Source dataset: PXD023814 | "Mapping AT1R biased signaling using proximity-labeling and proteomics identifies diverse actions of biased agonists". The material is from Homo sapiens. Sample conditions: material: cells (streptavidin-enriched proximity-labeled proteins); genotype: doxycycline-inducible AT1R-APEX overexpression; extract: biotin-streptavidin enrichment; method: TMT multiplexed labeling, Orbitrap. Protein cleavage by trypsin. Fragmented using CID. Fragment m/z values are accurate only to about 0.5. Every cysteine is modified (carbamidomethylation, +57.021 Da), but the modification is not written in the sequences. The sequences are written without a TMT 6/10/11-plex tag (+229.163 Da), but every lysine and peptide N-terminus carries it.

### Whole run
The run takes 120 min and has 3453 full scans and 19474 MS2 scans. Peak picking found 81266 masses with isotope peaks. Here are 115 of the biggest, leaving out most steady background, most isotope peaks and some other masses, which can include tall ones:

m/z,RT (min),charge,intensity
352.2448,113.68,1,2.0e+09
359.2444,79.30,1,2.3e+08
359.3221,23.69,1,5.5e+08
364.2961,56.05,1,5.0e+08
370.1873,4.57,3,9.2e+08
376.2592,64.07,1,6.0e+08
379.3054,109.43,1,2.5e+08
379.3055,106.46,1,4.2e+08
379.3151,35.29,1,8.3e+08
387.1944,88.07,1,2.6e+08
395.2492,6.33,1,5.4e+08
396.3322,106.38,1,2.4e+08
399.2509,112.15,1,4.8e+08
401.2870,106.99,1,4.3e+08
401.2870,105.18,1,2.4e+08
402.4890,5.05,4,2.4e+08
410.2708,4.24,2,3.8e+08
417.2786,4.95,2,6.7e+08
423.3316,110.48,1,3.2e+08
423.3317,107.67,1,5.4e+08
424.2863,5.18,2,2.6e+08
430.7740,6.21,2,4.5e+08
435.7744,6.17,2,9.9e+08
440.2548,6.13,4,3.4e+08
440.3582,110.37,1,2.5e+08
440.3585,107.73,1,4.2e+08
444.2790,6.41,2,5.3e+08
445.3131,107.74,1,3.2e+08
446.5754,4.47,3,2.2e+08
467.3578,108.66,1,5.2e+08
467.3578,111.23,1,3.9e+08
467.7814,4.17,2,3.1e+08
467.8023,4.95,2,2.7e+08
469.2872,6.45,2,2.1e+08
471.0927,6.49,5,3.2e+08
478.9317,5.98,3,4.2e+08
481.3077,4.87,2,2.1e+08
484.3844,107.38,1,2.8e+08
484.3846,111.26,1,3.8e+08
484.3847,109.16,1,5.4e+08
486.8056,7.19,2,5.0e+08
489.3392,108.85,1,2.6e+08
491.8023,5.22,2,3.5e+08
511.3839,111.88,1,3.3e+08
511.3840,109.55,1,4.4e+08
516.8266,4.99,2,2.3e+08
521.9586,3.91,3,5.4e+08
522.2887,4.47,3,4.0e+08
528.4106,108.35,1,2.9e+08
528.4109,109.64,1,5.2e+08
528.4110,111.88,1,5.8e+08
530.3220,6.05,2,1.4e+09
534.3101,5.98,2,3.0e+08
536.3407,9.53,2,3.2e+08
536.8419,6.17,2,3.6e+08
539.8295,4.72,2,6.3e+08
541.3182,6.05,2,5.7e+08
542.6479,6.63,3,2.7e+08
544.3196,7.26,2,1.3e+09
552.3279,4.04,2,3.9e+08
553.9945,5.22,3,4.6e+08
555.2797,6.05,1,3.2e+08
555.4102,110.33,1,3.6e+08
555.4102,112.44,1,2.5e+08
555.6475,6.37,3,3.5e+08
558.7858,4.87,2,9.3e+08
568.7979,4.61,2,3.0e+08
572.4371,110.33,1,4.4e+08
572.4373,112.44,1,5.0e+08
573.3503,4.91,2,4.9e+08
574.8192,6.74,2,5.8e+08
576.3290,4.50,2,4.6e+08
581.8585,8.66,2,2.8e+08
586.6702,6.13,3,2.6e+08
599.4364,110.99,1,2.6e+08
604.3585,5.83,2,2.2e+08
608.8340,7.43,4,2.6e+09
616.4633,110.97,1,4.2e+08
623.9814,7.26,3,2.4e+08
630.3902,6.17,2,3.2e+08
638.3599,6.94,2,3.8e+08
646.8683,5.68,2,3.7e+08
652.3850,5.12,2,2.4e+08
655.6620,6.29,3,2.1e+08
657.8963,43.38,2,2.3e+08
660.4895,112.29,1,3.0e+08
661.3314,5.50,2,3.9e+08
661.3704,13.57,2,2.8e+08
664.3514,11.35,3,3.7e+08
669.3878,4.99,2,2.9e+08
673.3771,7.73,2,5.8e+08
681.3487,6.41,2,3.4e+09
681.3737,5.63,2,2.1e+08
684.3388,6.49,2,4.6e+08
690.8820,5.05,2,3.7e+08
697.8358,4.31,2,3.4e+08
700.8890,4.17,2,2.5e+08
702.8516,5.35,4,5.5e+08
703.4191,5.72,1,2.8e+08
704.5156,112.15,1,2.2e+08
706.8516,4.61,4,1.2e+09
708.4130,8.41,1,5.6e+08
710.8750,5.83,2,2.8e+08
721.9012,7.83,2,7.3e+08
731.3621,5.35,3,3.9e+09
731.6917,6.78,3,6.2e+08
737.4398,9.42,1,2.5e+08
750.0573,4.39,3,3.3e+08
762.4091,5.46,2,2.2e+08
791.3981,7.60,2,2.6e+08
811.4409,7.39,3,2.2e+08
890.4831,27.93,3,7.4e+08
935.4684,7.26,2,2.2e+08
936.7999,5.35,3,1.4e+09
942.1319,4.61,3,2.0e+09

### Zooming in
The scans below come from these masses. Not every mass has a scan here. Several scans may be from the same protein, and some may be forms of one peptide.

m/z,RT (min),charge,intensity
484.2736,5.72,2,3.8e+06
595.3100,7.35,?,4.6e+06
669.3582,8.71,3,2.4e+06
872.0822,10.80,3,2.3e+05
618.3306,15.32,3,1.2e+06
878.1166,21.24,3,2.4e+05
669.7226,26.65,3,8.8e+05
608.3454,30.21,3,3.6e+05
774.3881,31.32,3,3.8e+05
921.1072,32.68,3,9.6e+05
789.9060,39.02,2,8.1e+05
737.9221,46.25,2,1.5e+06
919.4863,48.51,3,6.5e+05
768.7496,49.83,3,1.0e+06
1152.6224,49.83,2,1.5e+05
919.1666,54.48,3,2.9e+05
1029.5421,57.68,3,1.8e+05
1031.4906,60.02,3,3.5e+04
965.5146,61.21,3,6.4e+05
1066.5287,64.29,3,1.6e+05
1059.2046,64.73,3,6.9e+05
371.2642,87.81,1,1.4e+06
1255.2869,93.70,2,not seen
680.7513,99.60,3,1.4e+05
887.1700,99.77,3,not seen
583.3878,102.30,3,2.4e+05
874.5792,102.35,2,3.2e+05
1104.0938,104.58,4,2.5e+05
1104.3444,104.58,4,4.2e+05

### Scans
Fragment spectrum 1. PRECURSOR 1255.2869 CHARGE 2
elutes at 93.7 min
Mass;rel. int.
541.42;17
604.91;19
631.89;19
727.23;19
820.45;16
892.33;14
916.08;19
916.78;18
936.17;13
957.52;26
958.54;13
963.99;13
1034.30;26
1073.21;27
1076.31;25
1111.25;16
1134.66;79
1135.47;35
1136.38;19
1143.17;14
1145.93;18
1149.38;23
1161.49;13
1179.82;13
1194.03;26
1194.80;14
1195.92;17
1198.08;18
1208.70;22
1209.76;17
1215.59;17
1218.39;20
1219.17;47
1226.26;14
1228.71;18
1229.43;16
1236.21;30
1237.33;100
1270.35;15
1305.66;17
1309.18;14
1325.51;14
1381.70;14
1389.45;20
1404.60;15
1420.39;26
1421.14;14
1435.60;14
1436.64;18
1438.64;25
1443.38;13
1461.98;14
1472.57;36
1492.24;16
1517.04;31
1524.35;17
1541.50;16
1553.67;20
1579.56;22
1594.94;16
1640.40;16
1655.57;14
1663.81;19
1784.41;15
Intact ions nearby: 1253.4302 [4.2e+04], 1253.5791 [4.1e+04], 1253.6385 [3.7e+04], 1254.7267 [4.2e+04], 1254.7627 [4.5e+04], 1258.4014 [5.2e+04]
Candidate: not identified

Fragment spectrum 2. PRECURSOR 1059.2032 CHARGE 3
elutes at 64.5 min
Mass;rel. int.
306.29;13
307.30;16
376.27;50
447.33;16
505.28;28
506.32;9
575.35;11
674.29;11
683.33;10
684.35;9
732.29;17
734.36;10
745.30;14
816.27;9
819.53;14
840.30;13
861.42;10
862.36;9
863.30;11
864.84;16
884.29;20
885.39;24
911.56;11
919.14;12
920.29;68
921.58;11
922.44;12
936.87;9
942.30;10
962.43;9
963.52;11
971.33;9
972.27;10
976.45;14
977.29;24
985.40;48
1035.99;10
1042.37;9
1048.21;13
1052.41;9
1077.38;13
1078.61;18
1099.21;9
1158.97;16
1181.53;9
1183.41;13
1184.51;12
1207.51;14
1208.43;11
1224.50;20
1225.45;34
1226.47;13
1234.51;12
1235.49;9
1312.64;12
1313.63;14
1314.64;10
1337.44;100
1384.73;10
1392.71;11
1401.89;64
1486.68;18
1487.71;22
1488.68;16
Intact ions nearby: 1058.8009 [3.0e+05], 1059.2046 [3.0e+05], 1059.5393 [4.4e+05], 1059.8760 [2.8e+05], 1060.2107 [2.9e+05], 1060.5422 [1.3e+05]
Candidate: SSSFSDTLEESSPIAAIFDTENLEK, very strong
From: Desmoplakin (DSP, P15924)
Ion assignments: 376.27 [y1], 505.28 [y2], 732.29 [y4], 861.42 [y5], 962.43 [y6], 1077.38 [y7], 1224.50 [y8], 1337.44 [y9], 840.30 [b6], 1183.41 [b9], 1312.64 [b10], 1486.68 [b12], 884.29 [b15 2+], 920.29 [b16 2+], 976.45 [b17 2+], 1207.51 [y8-NH3], 506.32 [y2 isotope], 1184.51 [b9 isotope], 1208.43 [y8-NH3 isotope]

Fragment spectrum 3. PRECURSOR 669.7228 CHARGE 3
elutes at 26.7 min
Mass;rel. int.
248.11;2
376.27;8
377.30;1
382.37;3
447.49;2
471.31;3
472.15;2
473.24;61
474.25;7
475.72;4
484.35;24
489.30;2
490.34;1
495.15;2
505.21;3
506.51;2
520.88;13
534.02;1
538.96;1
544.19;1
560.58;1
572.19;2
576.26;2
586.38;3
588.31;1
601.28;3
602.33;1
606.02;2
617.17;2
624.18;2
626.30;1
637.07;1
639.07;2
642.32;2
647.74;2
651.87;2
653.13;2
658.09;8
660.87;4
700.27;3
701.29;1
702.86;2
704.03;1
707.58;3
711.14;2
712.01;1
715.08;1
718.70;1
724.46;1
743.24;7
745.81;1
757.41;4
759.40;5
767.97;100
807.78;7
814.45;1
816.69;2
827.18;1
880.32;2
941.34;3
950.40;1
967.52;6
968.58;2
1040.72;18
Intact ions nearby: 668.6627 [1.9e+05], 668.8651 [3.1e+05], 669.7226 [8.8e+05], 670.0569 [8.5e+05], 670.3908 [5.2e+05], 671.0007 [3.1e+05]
Candidate: EELPENVPIGNIPK, very strong
From: Protocadherin-9 (PCDH9, Q9HC56)
Ion assignments: 376.27 [y1], 473.24 [y2], 586.38 [y3], 700.27 [y4], 757.41 [y5], 967.52 [y7], 484.35 [y7 2+], 601.28 [b3], 941.34 [b6], 520.88 [b7 2+], 767.97 [b12 2+], 377.30 [y1 isotope], 474.25 [y2 isotope], 602.33 [b3 isotope], 701.29 [y4 isotope], 968.58 [y7 isotope]

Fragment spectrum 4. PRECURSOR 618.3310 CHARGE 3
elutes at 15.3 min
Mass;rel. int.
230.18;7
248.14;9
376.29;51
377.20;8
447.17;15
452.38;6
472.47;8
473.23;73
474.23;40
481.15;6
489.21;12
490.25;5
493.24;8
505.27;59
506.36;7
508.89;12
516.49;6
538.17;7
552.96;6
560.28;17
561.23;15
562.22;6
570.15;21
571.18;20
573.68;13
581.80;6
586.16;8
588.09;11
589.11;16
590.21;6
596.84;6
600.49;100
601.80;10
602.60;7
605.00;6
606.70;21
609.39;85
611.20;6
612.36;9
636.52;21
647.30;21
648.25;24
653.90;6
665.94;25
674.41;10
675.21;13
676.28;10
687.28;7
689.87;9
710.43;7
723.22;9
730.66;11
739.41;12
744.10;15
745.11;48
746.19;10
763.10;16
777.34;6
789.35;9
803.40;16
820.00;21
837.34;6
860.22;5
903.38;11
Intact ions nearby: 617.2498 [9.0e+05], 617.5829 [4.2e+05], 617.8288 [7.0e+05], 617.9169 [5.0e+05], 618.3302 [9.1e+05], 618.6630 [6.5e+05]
Candidate: DQLTTDLNSMEK, very strong
From: Transforming acidic coiled-coil-containing protein 3 (TACC3, Q9Y6A5)
Ion assignments: 376.29 [y1], 505.27 [y2], 636.52 [y3], 723.22 [y4], 837.34 [y5], 473.23 [b2], 586.16 [b3], 687.28 [b4], 903.38 [b6], 452.38 [b6 2+], 508.89 [b7 2+], 609.39 [b9 2+], 675.21 [b10 2+], 739.41 [b11 2+], 600.49 [b9-H2O 2+], 665.94 [b10-H2O 2+], 612.36 [parent-H2O 3+], 377.20 [y1 isotope], 506.36 [y2 isotope]

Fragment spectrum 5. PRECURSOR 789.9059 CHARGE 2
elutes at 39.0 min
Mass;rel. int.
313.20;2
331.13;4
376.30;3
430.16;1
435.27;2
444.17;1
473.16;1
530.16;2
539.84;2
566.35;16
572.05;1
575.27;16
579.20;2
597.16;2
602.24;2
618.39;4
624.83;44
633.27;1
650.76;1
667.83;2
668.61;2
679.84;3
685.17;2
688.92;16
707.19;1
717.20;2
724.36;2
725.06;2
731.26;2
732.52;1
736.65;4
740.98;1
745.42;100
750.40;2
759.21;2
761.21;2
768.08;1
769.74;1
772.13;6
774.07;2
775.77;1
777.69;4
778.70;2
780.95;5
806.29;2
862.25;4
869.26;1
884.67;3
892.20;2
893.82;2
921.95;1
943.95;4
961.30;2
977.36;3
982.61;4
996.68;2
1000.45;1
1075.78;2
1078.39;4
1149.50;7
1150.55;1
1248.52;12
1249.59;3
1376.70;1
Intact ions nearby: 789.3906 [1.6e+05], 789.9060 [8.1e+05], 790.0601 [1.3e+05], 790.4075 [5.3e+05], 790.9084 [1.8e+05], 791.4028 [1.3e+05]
Candidate: LDCPFDTAVQLA, strong
From: Band 4.1-like protein 5 (EPB41L5, Q9HCM4)
Ion assignments: 331.13 [y3], 618.39 [b3], 862.25 [b5], 977.36 [b6], 1078.39 [b7], 1149.50 [b8], 1248.52 [b9], 780.95 [parent-H2O 2+], 1150.55 [b8 isotope], 1249.59 [b9 isotope]

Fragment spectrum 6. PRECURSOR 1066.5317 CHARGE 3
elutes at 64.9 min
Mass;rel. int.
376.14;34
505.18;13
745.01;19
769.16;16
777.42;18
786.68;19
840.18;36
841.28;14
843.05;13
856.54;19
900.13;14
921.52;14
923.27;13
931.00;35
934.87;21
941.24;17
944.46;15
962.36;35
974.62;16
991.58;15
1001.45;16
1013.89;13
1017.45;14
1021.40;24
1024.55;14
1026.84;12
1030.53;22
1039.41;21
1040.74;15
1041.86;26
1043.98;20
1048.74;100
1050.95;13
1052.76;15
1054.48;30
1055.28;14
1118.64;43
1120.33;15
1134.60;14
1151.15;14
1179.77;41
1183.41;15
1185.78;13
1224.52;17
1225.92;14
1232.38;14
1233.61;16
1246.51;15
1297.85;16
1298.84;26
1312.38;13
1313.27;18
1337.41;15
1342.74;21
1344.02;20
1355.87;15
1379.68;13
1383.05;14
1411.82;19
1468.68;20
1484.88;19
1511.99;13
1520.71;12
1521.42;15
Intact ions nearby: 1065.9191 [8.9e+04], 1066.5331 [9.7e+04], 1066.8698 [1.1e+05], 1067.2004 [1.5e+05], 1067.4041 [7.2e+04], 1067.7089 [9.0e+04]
Candidate: SSSFSDTLEESSPIAAIFDTENLEK with a sodium ion in place of a proton (+21.982 Da); the site is not settled, weak
From: Desmoplakin (DSP, P15924), if the peptide is right
Ion assignments: 376.14 [y1], 505.18 [y2], 962.36 [y6], 1246.51 [y8], 856.54 [y13 2+], 900.13 [y14 2+], 1179.77 [y19 2+], 840.18 [b6], 941.24 [b7], 1054.48 [b8], 1183.41 [b9], 1312.38 [b10], 1118.64 [b19 2+], 1233.61 [b21 2+], 1411.82 [b24 2+], 944.46 [y6-H2O], 923.27 [b7-H2O], 1224.52 [b21-H2O 2+], 841.28 [b6 isotope], 1055.28 [b8 isotope]

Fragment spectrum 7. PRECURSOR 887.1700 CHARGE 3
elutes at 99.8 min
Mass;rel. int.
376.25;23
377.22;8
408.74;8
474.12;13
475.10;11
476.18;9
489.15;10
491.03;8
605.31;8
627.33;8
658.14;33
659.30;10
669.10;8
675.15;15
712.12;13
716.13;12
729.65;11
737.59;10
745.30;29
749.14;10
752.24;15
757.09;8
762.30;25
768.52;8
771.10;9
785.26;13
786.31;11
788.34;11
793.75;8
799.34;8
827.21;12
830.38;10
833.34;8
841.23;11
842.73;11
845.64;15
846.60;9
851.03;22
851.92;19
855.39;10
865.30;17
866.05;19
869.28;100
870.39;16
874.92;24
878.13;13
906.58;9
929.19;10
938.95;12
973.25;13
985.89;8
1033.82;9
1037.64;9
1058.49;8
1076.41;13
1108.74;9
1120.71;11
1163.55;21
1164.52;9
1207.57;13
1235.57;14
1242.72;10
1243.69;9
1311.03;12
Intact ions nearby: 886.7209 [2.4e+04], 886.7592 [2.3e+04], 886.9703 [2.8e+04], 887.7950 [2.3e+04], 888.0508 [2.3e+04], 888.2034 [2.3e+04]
Candidate: TTLLGTIFSPVFNFFSPANK, strong
From: CTD small phosphatase-like protein 2 (CTDSPL2, Q05D32)
Ion assignments: 376.25 [y1], 745.30 [y5], 749.14 [y11 2+], 866.05 [y13 2+], 973.25 [y15 2+], 1076.41 [b8], 1163.55 [b9], 799.34 [b6-NH3], 658.14 [y4 or b4], 1058.49 [b8-H2O or y17 2+], 377.22 [y1 isotope], 1164.52 [b9 isotope]

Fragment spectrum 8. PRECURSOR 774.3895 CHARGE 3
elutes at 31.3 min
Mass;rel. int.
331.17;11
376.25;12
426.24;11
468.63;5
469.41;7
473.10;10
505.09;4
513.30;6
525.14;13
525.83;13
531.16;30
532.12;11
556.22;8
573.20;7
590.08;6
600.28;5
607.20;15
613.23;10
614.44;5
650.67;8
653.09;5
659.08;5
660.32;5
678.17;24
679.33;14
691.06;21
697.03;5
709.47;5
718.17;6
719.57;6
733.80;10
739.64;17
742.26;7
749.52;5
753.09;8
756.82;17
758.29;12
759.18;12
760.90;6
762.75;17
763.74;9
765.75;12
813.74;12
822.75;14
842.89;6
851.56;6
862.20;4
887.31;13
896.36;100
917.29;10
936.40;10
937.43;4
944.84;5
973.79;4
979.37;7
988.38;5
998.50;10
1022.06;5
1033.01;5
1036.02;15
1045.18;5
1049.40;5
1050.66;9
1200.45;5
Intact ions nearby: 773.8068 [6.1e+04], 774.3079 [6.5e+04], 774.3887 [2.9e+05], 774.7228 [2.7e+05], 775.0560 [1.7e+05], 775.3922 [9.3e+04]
Candidate: TPQGPPEIYSDTQFPSLQS, strong
From: Protein CDV3 homolog (CDV3, Q9UKY7)
Ion assignments: 531.16 [y5], 678.17 [y6], 331.17 [b1], 556.22 [b3], 613.23 [b4], 936.40 [b7], 1049.40 [b8], 607.20 [b9 2+], 650.67 [b10 2+], 758.29 [b12 2+], 822.75 [b13 2+], 896.36 [b14 2+], 660.32 [y6-H2O], 532.12 [y5 isotope], 937.43 [b7 isotope]

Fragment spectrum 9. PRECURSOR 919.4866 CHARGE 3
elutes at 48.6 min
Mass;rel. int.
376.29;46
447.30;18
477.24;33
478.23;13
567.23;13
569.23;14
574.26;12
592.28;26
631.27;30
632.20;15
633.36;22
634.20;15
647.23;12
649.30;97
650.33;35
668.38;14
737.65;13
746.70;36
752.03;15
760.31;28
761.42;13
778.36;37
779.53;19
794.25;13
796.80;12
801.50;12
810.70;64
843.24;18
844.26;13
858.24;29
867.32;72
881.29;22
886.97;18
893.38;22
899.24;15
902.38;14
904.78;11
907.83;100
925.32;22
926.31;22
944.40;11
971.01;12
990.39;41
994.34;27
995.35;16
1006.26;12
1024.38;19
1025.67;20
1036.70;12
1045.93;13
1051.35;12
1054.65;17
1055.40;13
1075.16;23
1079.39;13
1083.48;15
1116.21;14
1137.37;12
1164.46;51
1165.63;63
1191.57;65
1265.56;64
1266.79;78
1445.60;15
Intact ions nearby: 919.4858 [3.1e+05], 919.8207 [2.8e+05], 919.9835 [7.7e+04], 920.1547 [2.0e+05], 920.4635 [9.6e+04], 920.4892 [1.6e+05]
Candidate: DGNDYSLGLTPTGVLVFEGDTK, very strong
From: Band 4.1-like protein 5 (EPB41L5, Q9HCM4)
Ion assignments: 376.29 [y1], 477.24 [y2], 592.28 [y3], 649.30 [y4], 778.36 [y5], 925.32 [y6], 1024.38 [y7], 569.23 [y8 2+], 746.70 [y12 2+], 796.80 [y13 2+], 631.27 [b4], 794.25 [b5], 881.29 [b6], 994.34 [b7], 1051.35 [b8], 1164.46 [b9], 1265.56 [b10], 810.70 [b14 2+], 867.32 [b15 2+], 990.39 [b17 2+], 1083.48 [b19 2+], 1191.57 [b21 2+], 574.26 [y3-H2O], 760.31 [y5-H2O], 1445.60 [b12-H2O], 752.03 [b13-H2O 2+], 801.50 [b14-H2O 2+], 1054.65 [b18 2+ or y18-H2O 2+], 478.23 [y2 isotope], 632.20 [b4 isotope], 650.33 [y4 isotope], 761.42 [y5-H2O isotope], 779.53 [y5 isotope], 995.35 [b7 isotope]

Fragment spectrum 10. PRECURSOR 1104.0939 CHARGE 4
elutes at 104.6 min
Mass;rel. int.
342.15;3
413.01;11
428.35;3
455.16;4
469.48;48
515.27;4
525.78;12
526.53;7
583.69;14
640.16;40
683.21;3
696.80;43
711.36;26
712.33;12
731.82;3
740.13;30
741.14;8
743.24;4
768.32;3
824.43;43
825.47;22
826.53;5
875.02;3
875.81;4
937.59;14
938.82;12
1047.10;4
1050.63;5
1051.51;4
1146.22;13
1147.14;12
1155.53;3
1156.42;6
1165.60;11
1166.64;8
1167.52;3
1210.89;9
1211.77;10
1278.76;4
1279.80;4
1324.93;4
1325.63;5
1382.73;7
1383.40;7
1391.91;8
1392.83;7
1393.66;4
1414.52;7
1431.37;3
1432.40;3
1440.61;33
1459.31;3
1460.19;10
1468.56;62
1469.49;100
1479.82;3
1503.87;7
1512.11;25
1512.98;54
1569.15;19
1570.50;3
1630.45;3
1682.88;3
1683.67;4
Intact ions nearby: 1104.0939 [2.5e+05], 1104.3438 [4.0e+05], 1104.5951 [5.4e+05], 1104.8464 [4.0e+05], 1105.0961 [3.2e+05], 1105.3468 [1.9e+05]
Candidate: VVSPVLILDLISGDDDLEAQEDVTLEHLPESVLQDVIR, very strong
From: Exocyst complex component 7 (EXOC7, Q9UPT5)
Ion assignments: 743.24 [y6], 1155.53 [y10], 875.02 [y15 2+], 1146.22 [y20 2+], 1210.89 [y21 2+], 1468.56 [y26 2+], 1512.11 [y27 2+], 428.35 [b2], 515.27 [b3], 711.36 [b5], 824.43 [b6], 937.59 [b7], 469.48 [b7 2+], 1050.63 [b8], 525.78 [b8 2+], 1165.60 [b9], 1278.76 [b10], 640.16 [b10 2+], 1391.91 [b11], 740.13 [b12 2+], 1440.61 [b25 2+], 413.01 [b6 2+ or y7-H2O 2+], 712.33 [b5 isotope], 825.47 [b6 isotope], 1051.51 [b8 isotope], 1166.64 [b9 isotope], 1392.83 [b11 isotope]

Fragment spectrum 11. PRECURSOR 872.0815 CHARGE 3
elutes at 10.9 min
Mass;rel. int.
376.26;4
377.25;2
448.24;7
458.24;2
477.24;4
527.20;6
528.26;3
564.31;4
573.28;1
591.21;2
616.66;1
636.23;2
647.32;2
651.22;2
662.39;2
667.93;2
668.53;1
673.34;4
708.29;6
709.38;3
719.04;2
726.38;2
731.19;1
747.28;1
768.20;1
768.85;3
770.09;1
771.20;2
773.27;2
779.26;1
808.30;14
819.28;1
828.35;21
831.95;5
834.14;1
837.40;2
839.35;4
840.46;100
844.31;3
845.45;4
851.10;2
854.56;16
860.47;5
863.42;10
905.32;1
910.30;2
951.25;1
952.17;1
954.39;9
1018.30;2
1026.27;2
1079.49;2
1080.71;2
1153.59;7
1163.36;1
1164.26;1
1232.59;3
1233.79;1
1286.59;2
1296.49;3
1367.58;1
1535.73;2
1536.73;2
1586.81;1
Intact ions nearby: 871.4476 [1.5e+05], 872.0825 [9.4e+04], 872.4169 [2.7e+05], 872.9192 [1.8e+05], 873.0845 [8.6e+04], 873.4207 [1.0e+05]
Candidate: EGQWDCSACLVQNEGSSTK, strong
From: E3 SUMO-protein ligase RanBP2 (RANBP2, P49792)
Ion assignments: 376.26 [y1], 477.24 [y2], 564.31 [y3], 651.22 [y4], 708.29 [y5], 837.40 [y6], 845.45 [b5], 662.39 [b9 2+], 954.39 [b14 2+], 527.20 [b3-NH3], 828.35 [b5-NH3], 528.26 [b3-NH3 isotope], 709.38 [y5 isotope]

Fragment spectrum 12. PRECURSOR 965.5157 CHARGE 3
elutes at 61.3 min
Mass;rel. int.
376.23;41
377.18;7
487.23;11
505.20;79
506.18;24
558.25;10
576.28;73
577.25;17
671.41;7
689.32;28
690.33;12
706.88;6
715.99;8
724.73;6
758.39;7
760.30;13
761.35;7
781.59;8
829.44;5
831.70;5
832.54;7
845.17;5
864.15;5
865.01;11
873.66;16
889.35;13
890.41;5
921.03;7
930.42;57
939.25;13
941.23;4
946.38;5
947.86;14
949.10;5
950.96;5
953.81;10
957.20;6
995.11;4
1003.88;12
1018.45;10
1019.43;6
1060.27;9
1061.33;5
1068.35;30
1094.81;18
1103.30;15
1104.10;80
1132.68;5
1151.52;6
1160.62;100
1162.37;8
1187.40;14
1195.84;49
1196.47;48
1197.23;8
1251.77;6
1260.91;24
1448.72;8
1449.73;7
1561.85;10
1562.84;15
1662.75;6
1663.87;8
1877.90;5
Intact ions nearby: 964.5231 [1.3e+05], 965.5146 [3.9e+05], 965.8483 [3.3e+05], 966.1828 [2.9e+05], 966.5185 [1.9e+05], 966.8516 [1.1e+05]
Candidate: SLQADTTNTDTALTTLEEALAEK, very strong
From: ELKS/Rab6-interacting/CAST family member 1 (ERC1, Q8IUD2)
Ion assignments: 376.23 [y1], 505.20 [y2], 576.28 [y3], 689.32 [y4], 760.30 [y5], 889.35 [y6], 1018.45 [y7], 558.25 [b3], 946.38 [b7], 1448.72 [b12], 724.73 [b12 2+], 781.59 [b13 2+], 1662.75 [b14], 831.70 [b14 2+], 939.25 [b16 2+], 1003.88 [b17 2+], 1068.35 [b18 2+], 1103.30 [b19 2+], 1195.84 [b21 2+], 487.23 [y2-H2O], 671.41 [y4-H2O], 715.99 [b12-H2O 2+], 930.42 [b16-H2O 2+], 377.18 [y1 isotope], 506.18 [y2 isotope], 577.25 [y3 isotope], 690.33 [y4 isotope], 761.35 [y5 isotope], 890.41 [y6 isotope], 1019.43 [y7 isotope], 1449.73 [b12 isotope]

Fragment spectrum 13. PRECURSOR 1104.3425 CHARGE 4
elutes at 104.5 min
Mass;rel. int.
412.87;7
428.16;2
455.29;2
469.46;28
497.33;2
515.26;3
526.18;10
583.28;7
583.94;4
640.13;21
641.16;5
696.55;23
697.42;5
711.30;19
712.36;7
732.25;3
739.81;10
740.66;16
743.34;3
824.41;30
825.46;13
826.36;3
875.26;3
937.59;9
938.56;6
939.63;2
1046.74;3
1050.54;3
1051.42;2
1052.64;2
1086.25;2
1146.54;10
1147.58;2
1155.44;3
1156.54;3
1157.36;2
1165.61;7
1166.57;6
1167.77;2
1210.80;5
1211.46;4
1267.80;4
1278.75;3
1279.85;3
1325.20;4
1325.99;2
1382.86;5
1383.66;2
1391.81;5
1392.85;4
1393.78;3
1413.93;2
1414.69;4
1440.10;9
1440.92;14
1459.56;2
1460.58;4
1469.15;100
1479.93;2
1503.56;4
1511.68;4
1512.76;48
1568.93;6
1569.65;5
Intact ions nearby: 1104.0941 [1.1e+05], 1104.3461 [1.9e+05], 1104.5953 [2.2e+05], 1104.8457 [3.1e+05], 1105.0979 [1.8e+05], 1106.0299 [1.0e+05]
Candidate: VVSPVLILDLISGDDDLEAQEDVTLEHLPESVLQDVIR as its M+1 isotope, weak; alternatively VVSPVLILDLISGDDDLEAQ(+0.98)EDVTLEHLPESVLQDVIR, very weak; alternatively VVSPVLILDLISGDDDLEAQEDVTLEHLPESVLQ(+0.98)DVIR, very weak
From: Exocyst complex component 7 (EXOC7, Q9UPT5), if the peptide is right
Ion assignments (top candidate): 743.34 [y6], 1155.44 [y10], 740.66 [y19 3+], 1146.54 [y20 2+], 1210.80 [y21 2+], 1511.68 [y27 2+], 428.16 [b2], 515.26 [b3], 711.30 [b5], 937.59 [b7], 469.46 [b7 2+], 1050.54 [b8], 1165.61 [b9], 1278.75 [b10], 640.13 [b10 2+], 1391.81 [b11], 696.55 [b11 2+], 739.81 [b12 2+], 824.41 [b6 or y7-H2O], 1440.10 [b25 2+ or y25 2+], 712.36 [b5 isotope], 938.56 [b7 isotope], 1051.42 [b8 isotope], 1156.54 [y10 isotope], 1279.85 [b10 isotope], 1392.85 [b11 isotope]

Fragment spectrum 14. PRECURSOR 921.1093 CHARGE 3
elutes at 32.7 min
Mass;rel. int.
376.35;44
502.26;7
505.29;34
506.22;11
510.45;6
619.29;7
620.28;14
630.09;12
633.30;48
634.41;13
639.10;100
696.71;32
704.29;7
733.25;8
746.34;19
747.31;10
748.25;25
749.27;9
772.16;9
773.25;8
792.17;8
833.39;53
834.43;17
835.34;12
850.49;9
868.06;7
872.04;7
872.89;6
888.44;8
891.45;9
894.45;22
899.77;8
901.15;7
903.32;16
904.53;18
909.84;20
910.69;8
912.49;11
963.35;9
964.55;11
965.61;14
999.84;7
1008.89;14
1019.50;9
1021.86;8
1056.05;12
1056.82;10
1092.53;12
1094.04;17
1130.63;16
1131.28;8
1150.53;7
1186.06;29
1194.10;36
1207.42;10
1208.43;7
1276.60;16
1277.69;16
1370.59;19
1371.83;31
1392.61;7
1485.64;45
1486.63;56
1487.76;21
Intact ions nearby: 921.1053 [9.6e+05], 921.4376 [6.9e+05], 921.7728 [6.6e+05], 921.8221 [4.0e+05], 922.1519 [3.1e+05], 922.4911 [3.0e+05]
Candidate: EFLESQEDYDPCWSLQEK, very strong
From: ADP-ribosylation factor GTPase-activating protein 1 (ARFGAP1, Q8N6T3)
Ion assignments: 376.35 [y1], 505.29 [y2], 633.30 [y3], 746.34 [y4], 833.39 [y5], 1019.50 [y6], 510.45 [y6 2+], 1276.60 [y8], 639.10 [y8 2+], 696.71 [y9 2+], 899.77 [y12 2+], 619.29 [b3], 748.25 [b4], 1092.53 [b7], 1207.42 [b8], 1370.59 [b9], 1485.64 [b10], 872.04 [b12 2+], 1008.89 [b14 2+], 1056.05 [b15-H2O 2+], 634.41 [y3 isotope], 747.31 [y4 isotope], 749.27 [b4 isotope], 834.43 [y5 isotope], 1208.43 [b8 isotope], 1277.69 [y8 isotope]

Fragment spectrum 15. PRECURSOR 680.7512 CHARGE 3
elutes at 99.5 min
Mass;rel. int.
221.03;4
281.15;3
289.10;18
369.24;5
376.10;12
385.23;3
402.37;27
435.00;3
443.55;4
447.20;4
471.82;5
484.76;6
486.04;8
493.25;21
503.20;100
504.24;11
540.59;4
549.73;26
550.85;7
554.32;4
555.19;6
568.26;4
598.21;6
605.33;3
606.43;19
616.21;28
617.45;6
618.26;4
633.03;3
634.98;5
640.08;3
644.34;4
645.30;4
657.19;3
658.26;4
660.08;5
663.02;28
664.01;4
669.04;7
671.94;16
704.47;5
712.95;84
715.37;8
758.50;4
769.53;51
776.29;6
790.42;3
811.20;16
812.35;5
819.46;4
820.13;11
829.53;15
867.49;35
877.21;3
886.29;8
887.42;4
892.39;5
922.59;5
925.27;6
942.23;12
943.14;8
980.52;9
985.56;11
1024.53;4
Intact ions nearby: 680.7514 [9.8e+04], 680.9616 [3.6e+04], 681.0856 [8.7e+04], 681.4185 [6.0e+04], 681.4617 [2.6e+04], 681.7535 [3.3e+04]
Candidate: GLSGLTQVLLNVLTLNR, very strong
From: Glutathione hydrolase 7 (GGT7, Q9UJ14)
Ion assignments: 289.10 [y2], 402.37 [y3], 503.20 [y4], 616.21 [y5], 715.37 [y6], 829.53 [y7], 471.82 [y8 2+], 758.50 [b6], 886.29 [b7], 985.56 [b8], 493.25 [b8 2+], 549.73 [b9 2+], 606.43 [b10 2+], 712.95 [b12 2+], 769.53 [b13 2+], 820.13 [b14 2+], 867.49 [b15-H2O 2+], 504.24 [y4 isotope], 887.42 [b7 isotope]

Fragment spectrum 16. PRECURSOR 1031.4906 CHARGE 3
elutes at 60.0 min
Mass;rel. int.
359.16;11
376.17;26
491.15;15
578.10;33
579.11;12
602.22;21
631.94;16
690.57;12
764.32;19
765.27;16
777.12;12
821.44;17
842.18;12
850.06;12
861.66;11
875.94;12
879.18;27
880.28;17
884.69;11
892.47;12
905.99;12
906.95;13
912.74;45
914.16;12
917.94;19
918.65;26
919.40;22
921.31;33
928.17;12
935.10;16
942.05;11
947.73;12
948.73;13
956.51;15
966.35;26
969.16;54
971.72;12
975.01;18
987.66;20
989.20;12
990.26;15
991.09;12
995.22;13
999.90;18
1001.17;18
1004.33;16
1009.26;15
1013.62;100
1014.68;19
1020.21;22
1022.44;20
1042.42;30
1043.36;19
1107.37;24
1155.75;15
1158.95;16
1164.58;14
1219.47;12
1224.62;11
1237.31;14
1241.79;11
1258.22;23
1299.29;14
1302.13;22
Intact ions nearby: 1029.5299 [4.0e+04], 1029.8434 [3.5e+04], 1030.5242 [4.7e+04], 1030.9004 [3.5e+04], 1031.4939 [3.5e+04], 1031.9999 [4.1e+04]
Candidate: EIM(+15.99)WINDCEEEELLYDWSDK as its M+1 isotope, strong; alternatively EIM(+15.99)WIN(+0.98)DCEEEELLYDWSDK, very weak
Either deamidation, or the instrument picked a heavier isotope.
From: Desmoplakin (DSP, P15924)
Ion assignments (top candidate): 376.17 [y1], 491.15 [y2], 578.10 [y3], 764.32 [y4], 879.18 [y5], 1042.42 [y6], 1237.31 [y17 2+], 359.16 [b1], 912.74 [b12 2+], 969.16 [b13 2+], 1164.58 [b16 2+], 579.11 [y3 isotope], 880.28 [y5 isotope], 1043.36 [y6 isotope]

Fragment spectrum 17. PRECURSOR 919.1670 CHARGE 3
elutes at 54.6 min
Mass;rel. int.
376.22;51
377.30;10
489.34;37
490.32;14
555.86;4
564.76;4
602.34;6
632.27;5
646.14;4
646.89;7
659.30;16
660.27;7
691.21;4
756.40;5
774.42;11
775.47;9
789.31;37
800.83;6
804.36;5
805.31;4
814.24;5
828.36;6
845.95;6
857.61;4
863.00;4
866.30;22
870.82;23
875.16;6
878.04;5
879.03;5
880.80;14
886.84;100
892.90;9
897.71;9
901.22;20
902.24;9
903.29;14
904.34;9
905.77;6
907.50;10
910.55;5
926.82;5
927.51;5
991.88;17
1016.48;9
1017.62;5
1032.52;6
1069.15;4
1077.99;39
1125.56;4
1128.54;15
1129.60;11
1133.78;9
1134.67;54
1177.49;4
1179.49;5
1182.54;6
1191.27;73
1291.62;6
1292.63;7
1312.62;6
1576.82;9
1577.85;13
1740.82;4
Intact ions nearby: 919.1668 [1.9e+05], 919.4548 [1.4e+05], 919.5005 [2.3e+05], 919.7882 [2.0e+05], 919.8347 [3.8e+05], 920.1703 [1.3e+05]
Candidate: IINDDQSLYADVYLEDGLIK, very strong
From: Dihydropyrimidinase-related protein 1 (CRMP1, Q14194)
Ion assignments: 376.22 [y1], 489.34 [y2], 602.34 [y3], 659.30 [y4], 774.42 [y5], 903.29 [y6], 1016.48 [y7], 1179.49 [y8], 814.24 [y12 2+], 1740.82 [y13], 1128.54 [b8], 1291.62 [b9], 1576.82 [b12], 789.31 [b12 2+], 926.82 [b14 2+], 991.88 [b15 2+], 1077.99 [b17 2+], 1133.78 [b18 2+], 756.40 [y5-H2O], 870.82 [y13 2+ or b13 2+], 377.30 [y1 isotope], 490.32 [y2 isotope], 660.27 [y4 isotope], 904.34 [y6 isotope], 1017.62 [y7 isotope], 1129.60 [b8 isotope]

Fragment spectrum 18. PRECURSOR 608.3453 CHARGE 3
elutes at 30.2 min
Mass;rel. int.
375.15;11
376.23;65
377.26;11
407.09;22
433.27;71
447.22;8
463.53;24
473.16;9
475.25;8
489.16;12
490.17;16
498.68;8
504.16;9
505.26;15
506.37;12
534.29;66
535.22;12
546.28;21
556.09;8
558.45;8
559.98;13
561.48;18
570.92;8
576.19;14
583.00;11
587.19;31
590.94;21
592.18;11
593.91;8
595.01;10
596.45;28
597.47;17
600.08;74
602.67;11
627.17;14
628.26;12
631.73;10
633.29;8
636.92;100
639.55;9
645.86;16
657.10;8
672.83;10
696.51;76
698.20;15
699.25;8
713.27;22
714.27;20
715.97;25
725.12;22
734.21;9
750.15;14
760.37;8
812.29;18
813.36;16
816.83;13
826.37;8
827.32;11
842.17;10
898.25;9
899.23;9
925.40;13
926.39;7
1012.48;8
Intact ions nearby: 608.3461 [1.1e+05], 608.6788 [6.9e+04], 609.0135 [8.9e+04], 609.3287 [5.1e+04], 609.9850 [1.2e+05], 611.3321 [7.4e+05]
Candidate: ELQLVLAEAHDSLR, very strong
From: Microtubule cross-linking factor 2 (MTCL2, O94964)
Ion assignments: 375.15 [y3], 490.17 [y4], 627.17 [y5], 698.20 [y6], 827.32 [y7], 898.25 [y8], 600.08 [b3], 713.27 [b4], 812.29 [b5], 925.40 [b6], 498.68 [b7 2+], 699.25 [y6 isotope], 926.39 [b6 isotope]

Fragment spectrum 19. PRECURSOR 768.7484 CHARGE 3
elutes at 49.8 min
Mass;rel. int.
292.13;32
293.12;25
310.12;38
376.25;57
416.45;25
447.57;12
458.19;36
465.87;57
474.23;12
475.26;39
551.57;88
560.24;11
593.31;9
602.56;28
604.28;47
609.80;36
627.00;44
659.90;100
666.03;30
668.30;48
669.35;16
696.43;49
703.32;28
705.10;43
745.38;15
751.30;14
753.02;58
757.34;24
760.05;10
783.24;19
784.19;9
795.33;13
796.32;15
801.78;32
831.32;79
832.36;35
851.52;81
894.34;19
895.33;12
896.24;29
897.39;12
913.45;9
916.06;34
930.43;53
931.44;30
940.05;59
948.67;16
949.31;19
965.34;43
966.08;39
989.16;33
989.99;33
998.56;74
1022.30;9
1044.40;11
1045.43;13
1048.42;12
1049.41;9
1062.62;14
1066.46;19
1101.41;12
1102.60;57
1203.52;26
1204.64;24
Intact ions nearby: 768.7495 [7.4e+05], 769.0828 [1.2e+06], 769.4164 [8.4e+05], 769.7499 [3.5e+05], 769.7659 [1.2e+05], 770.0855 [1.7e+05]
Candidate: EVPLYVNGPPIISSEAVQY, very strong
From: Kin of IRRE-like protein 1 (KIRREL1, Q96J84)
Ion assignments: 310.12 [y2], 783.24 [y7], 896.24 [y8], 1203.52 [y11], 458.19 [b2], 668.30 [b4], 831.32 [b5], 930.43 [b6], 1044.40 [b7], 1101.41 [b8], 705.10 [b11 2+], 948.67 [b16 2+], 292.13 [y2-H2O], 989.16 [b17-H2O 2+], 913.45 [b15 2+ or b6-NH3], 669.35 [b4 isotope], 784.19 [y7 isotope], 832.36 [b5 isotope], 897.39 [y8 isotope], 931.44 [b6 isotope], 1204.64 [y11 isotope]

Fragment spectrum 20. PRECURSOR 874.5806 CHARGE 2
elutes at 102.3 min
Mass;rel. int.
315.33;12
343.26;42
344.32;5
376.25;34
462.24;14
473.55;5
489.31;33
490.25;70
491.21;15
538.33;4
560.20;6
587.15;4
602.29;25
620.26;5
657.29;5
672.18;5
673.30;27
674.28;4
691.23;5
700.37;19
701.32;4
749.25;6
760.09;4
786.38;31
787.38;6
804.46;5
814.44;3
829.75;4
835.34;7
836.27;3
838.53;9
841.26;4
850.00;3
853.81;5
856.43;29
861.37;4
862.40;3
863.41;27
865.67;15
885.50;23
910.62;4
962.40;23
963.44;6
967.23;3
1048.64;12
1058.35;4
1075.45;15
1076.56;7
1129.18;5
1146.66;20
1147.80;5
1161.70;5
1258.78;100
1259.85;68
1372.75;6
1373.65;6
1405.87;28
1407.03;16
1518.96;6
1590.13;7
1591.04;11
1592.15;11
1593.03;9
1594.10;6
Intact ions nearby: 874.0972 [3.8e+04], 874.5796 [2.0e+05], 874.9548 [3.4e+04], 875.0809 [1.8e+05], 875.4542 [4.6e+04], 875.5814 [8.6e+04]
Candidate: LFPLYVLALLK, very strong
From: Protein transport protein Sec24B (SEC24B, O95487)
Ion assignments: 376.25 [y1], 489.31 [y2], 602.29 [y3], 673.30 [y4], 786.38 [y5], 885.50 [y6], 1048.64 [y7], 1161.70 [y8], 1258.78 [y9], 1405.87 [y10], 343.26 [b1], 490.25 [b2], 700.37 [b4], 863.41 [b5], 962.40 [b6], 1146.66 [b8], 1372.75 [b10], 315.33 [a1], 462.24 [a2], 865.67 [parent-H2O 2+], 491.21 [b2 isotope], 674.28 [y4 isotope], 701.32 [b4 isotope], 787.38 [y5 isotope], 963.44 [b6 isotope], 1147.80 [b8 isotope], 1259.85 [y9 isotope], 1373.65 [b10 isotope], 1407.03 [y10 isotope]

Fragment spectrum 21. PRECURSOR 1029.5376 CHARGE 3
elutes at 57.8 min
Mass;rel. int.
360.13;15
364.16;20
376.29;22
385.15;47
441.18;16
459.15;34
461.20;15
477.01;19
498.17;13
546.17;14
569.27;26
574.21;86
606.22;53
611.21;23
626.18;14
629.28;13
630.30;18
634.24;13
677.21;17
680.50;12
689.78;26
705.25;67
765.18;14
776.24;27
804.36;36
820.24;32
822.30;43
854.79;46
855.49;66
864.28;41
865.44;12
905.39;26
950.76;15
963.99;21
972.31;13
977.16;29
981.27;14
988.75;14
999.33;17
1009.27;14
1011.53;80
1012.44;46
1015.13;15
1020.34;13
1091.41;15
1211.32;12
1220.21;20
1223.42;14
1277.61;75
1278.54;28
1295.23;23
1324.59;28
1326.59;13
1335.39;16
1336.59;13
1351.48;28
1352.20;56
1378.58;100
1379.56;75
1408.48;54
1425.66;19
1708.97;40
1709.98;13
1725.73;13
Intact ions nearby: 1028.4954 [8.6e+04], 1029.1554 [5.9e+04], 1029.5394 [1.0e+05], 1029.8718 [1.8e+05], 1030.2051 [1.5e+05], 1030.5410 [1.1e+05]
Candidate: EEFQTLNSVTPPLDVEECSIALLPR, strong
From: Receptor-type tyrosine-protein phosphatase U (PTPRU, Q92729)
Ion assignments: 385.15 [y3], 498.17 [y4], 569.27 [y5], 1708.97 [y15], 854.79 [y15 2+], 905.39 [y16 2+], 864.28 [b5], 1091.41 [b7], 1277.61 [b9], 1378.58 [b10], 950.76 [b15 2+], 1015.13 [b16 2+], 1295.23 [b21 2+], 1351.48 [b22 2+], 1408.48 [b23 2+], 865.44 [b5 isotope], 1278.54 [b9 isotope], 1379.56 [b10 isotope], 1709.98 [y15 isotope]

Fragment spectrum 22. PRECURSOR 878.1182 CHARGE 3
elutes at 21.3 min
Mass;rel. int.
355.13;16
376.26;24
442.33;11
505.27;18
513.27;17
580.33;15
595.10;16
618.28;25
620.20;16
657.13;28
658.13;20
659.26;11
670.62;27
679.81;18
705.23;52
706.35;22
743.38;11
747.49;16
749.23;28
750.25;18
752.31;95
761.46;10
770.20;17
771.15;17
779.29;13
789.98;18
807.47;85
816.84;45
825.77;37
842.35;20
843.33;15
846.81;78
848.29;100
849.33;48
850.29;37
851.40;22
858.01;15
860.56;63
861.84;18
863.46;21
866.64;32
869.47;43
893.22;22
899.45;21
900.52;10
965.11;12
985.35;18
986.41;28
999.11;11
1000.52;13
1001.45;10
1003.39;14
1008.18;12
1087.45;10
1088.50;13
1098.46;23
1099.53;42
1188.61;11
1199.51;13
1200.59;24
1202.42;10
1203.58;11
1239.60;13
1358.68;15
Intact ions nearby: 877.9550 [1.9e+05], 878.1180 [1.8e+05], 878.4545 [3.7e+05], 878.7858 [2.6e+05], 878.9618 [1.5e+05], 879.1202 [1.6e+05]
Candidate: CMVEVPQELETSTGHSLEK, very strong
From: Leucine-rich repeat flightless-interacting protein 1 (LRRFIP1, Q32MZ4)
Ion assignments: 376.26 [y1], 505.27 [y2], 618.28 [y3], 705.23 [y4], 842.35 [y5], 899.45 [y6], 1000.52 [y7], 1087.45 [y8], 1188.61 [y9], 620.20 [b3], 749.23 [b4], 848.29 [b5], 1202.42 [b8], 816.84 [b12 2+], 1008.18 [b16 2+], 706.35 [y4 isotope], 849.33 [b5 isotope], 900.52 [y6 isotope], 1001.45 [y7 isotope]

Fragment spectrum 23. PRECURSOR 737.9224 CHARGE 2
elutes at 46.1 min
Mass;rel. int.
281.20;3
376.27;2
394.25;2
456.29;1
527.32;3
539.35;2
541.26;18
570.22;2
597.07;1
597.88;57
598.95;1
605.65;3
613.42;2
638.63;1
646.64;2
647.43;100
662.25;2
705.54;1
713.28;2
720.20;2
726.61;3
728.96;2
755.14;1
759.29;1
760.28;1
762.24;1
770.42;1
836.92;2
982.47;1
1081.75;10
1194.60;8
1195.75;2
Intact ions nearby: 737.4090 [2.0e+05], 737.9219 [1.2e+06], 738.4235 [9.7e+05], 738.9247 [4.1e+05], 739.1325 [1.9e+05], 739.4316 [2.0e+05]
Candidate: LLAGEGPDVLVY, strong
From: tRNA (34-2'-O)-methyltransferase regulator WDR6 (WDR6, Q9NNW5)
Ion assignments: 281.20 [y2], 394.25 [y3], 527.32 [b3], 713.28 [b5], 770.42 [b6], 982.47 [b8], 1081.75 [b9], 1194.60 [b10], 376.27 [y3-H2O], 728.96 [parent-H2O 2+], 1195.75 [b10 isotope]

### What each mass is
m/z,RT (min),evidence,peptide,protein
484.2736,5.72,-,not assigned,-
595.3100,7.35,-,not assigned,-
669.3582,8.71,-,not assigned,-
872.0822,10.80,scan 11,EGQWDCSACLVQNEGSSTK,RANBP2
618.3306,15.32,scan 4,DQLTTDLNSMEK,TACC3
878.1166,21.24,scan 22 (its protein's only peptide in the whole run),CMVEVPQELETSTGHSLEK,LRRFIP1 (rests on one peptide)
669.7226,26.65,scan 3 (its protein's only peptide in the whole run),EELPENVPIGNIPK,PCDH9 (rests on one peptide)
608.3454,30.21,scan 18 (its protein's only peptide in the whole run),ELQLVLAEAHDSLR,MTCL2 (rests on one peptide)
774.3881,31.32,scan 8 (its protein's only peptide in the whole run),TPQGPPEIYSDTQFPSLQS,CDV3 (rests on one peptide)
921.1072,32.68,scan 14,EFLESQEDYDPCWSLQEK,ARFGAP1
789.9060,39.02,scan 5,LDCPFDTAVQLA,EPB41L5
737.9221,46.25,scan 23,LLAGEGPDVLVY,WDR6
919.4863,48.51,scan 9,DGNDYSLGLTPTGVLVFEGDTK,EPB41L5
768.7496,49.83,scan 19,EVPLYVNGPPIISSEAVQY,KIRREL1
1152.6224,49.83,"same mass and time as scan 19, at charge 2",EVPLYVNGPPIISSEAVQY,KIRREL1
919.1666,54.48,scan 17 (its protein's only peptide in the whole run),IINDDQSLYADVYLEDGLIK,CRMP1 (rests on one peptide)
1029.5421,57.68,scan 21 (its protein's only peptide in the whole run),EEFQTLNSVTPPLDVEECSIALLPR,PTPRU (rests on one peptide)
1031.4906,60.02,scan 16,EIM(+15.99)WINDCEEEELLYDWSDK as its M+1 isotope,DSP
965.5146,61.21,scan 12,SLQADTTNTDTALTTLEEALAEK,ERC1
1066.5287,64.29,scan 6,SSSFSDTLEESSPIAAIFDTENLEK with a sodium ion in place of a proton (+21.982 Da); the site is not settled (only a guess),"DSP, if the peptide is right"
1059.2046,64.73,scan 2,SSSFSDTLEESSPIAAIFDTENLEK,DSP
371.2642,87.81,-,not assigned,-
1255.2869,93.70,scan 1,not assigned,-
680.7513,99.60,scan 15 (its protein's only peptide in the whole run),GLSGLTQVLLNVLTLNR,GGT7 (rests on one peptide)
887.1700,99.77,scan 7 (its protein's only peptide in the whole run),TTLLGTIFSPVFNFFSPANK,CTDSPL2 (rests on one peptide)
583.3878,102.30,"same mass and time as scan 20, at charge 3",LFPLYVLALLK,SEC24B
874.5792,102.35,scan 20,LFPLYVLALLK,SEC24B
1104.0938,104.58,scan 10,VVSPVLILDLISGDDDLEAQEDVTLEHLPESVLQDVIR,EXOC7
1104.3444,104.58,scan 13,VVSPVLILDLISGDDDLEAQEDVTLEHLPESVLQDVIR as its M+1 isotope (only a guess),"EXOC7, if the peptide is right"

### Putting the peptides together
- Scans 2 and 16: 2 peptides of Desmoplakin (DSP, P15924). These scans cover residues 282-301 and 2606-2630 of its 2871 residues. Scan 6 may belong here too.
- Scans 5 and 9: 2 peptides of Band 4.1-like protein 5 (EPB41L5, Q9HCM4). These scans cover residues 152-163 and 241-262 of its 733 residues.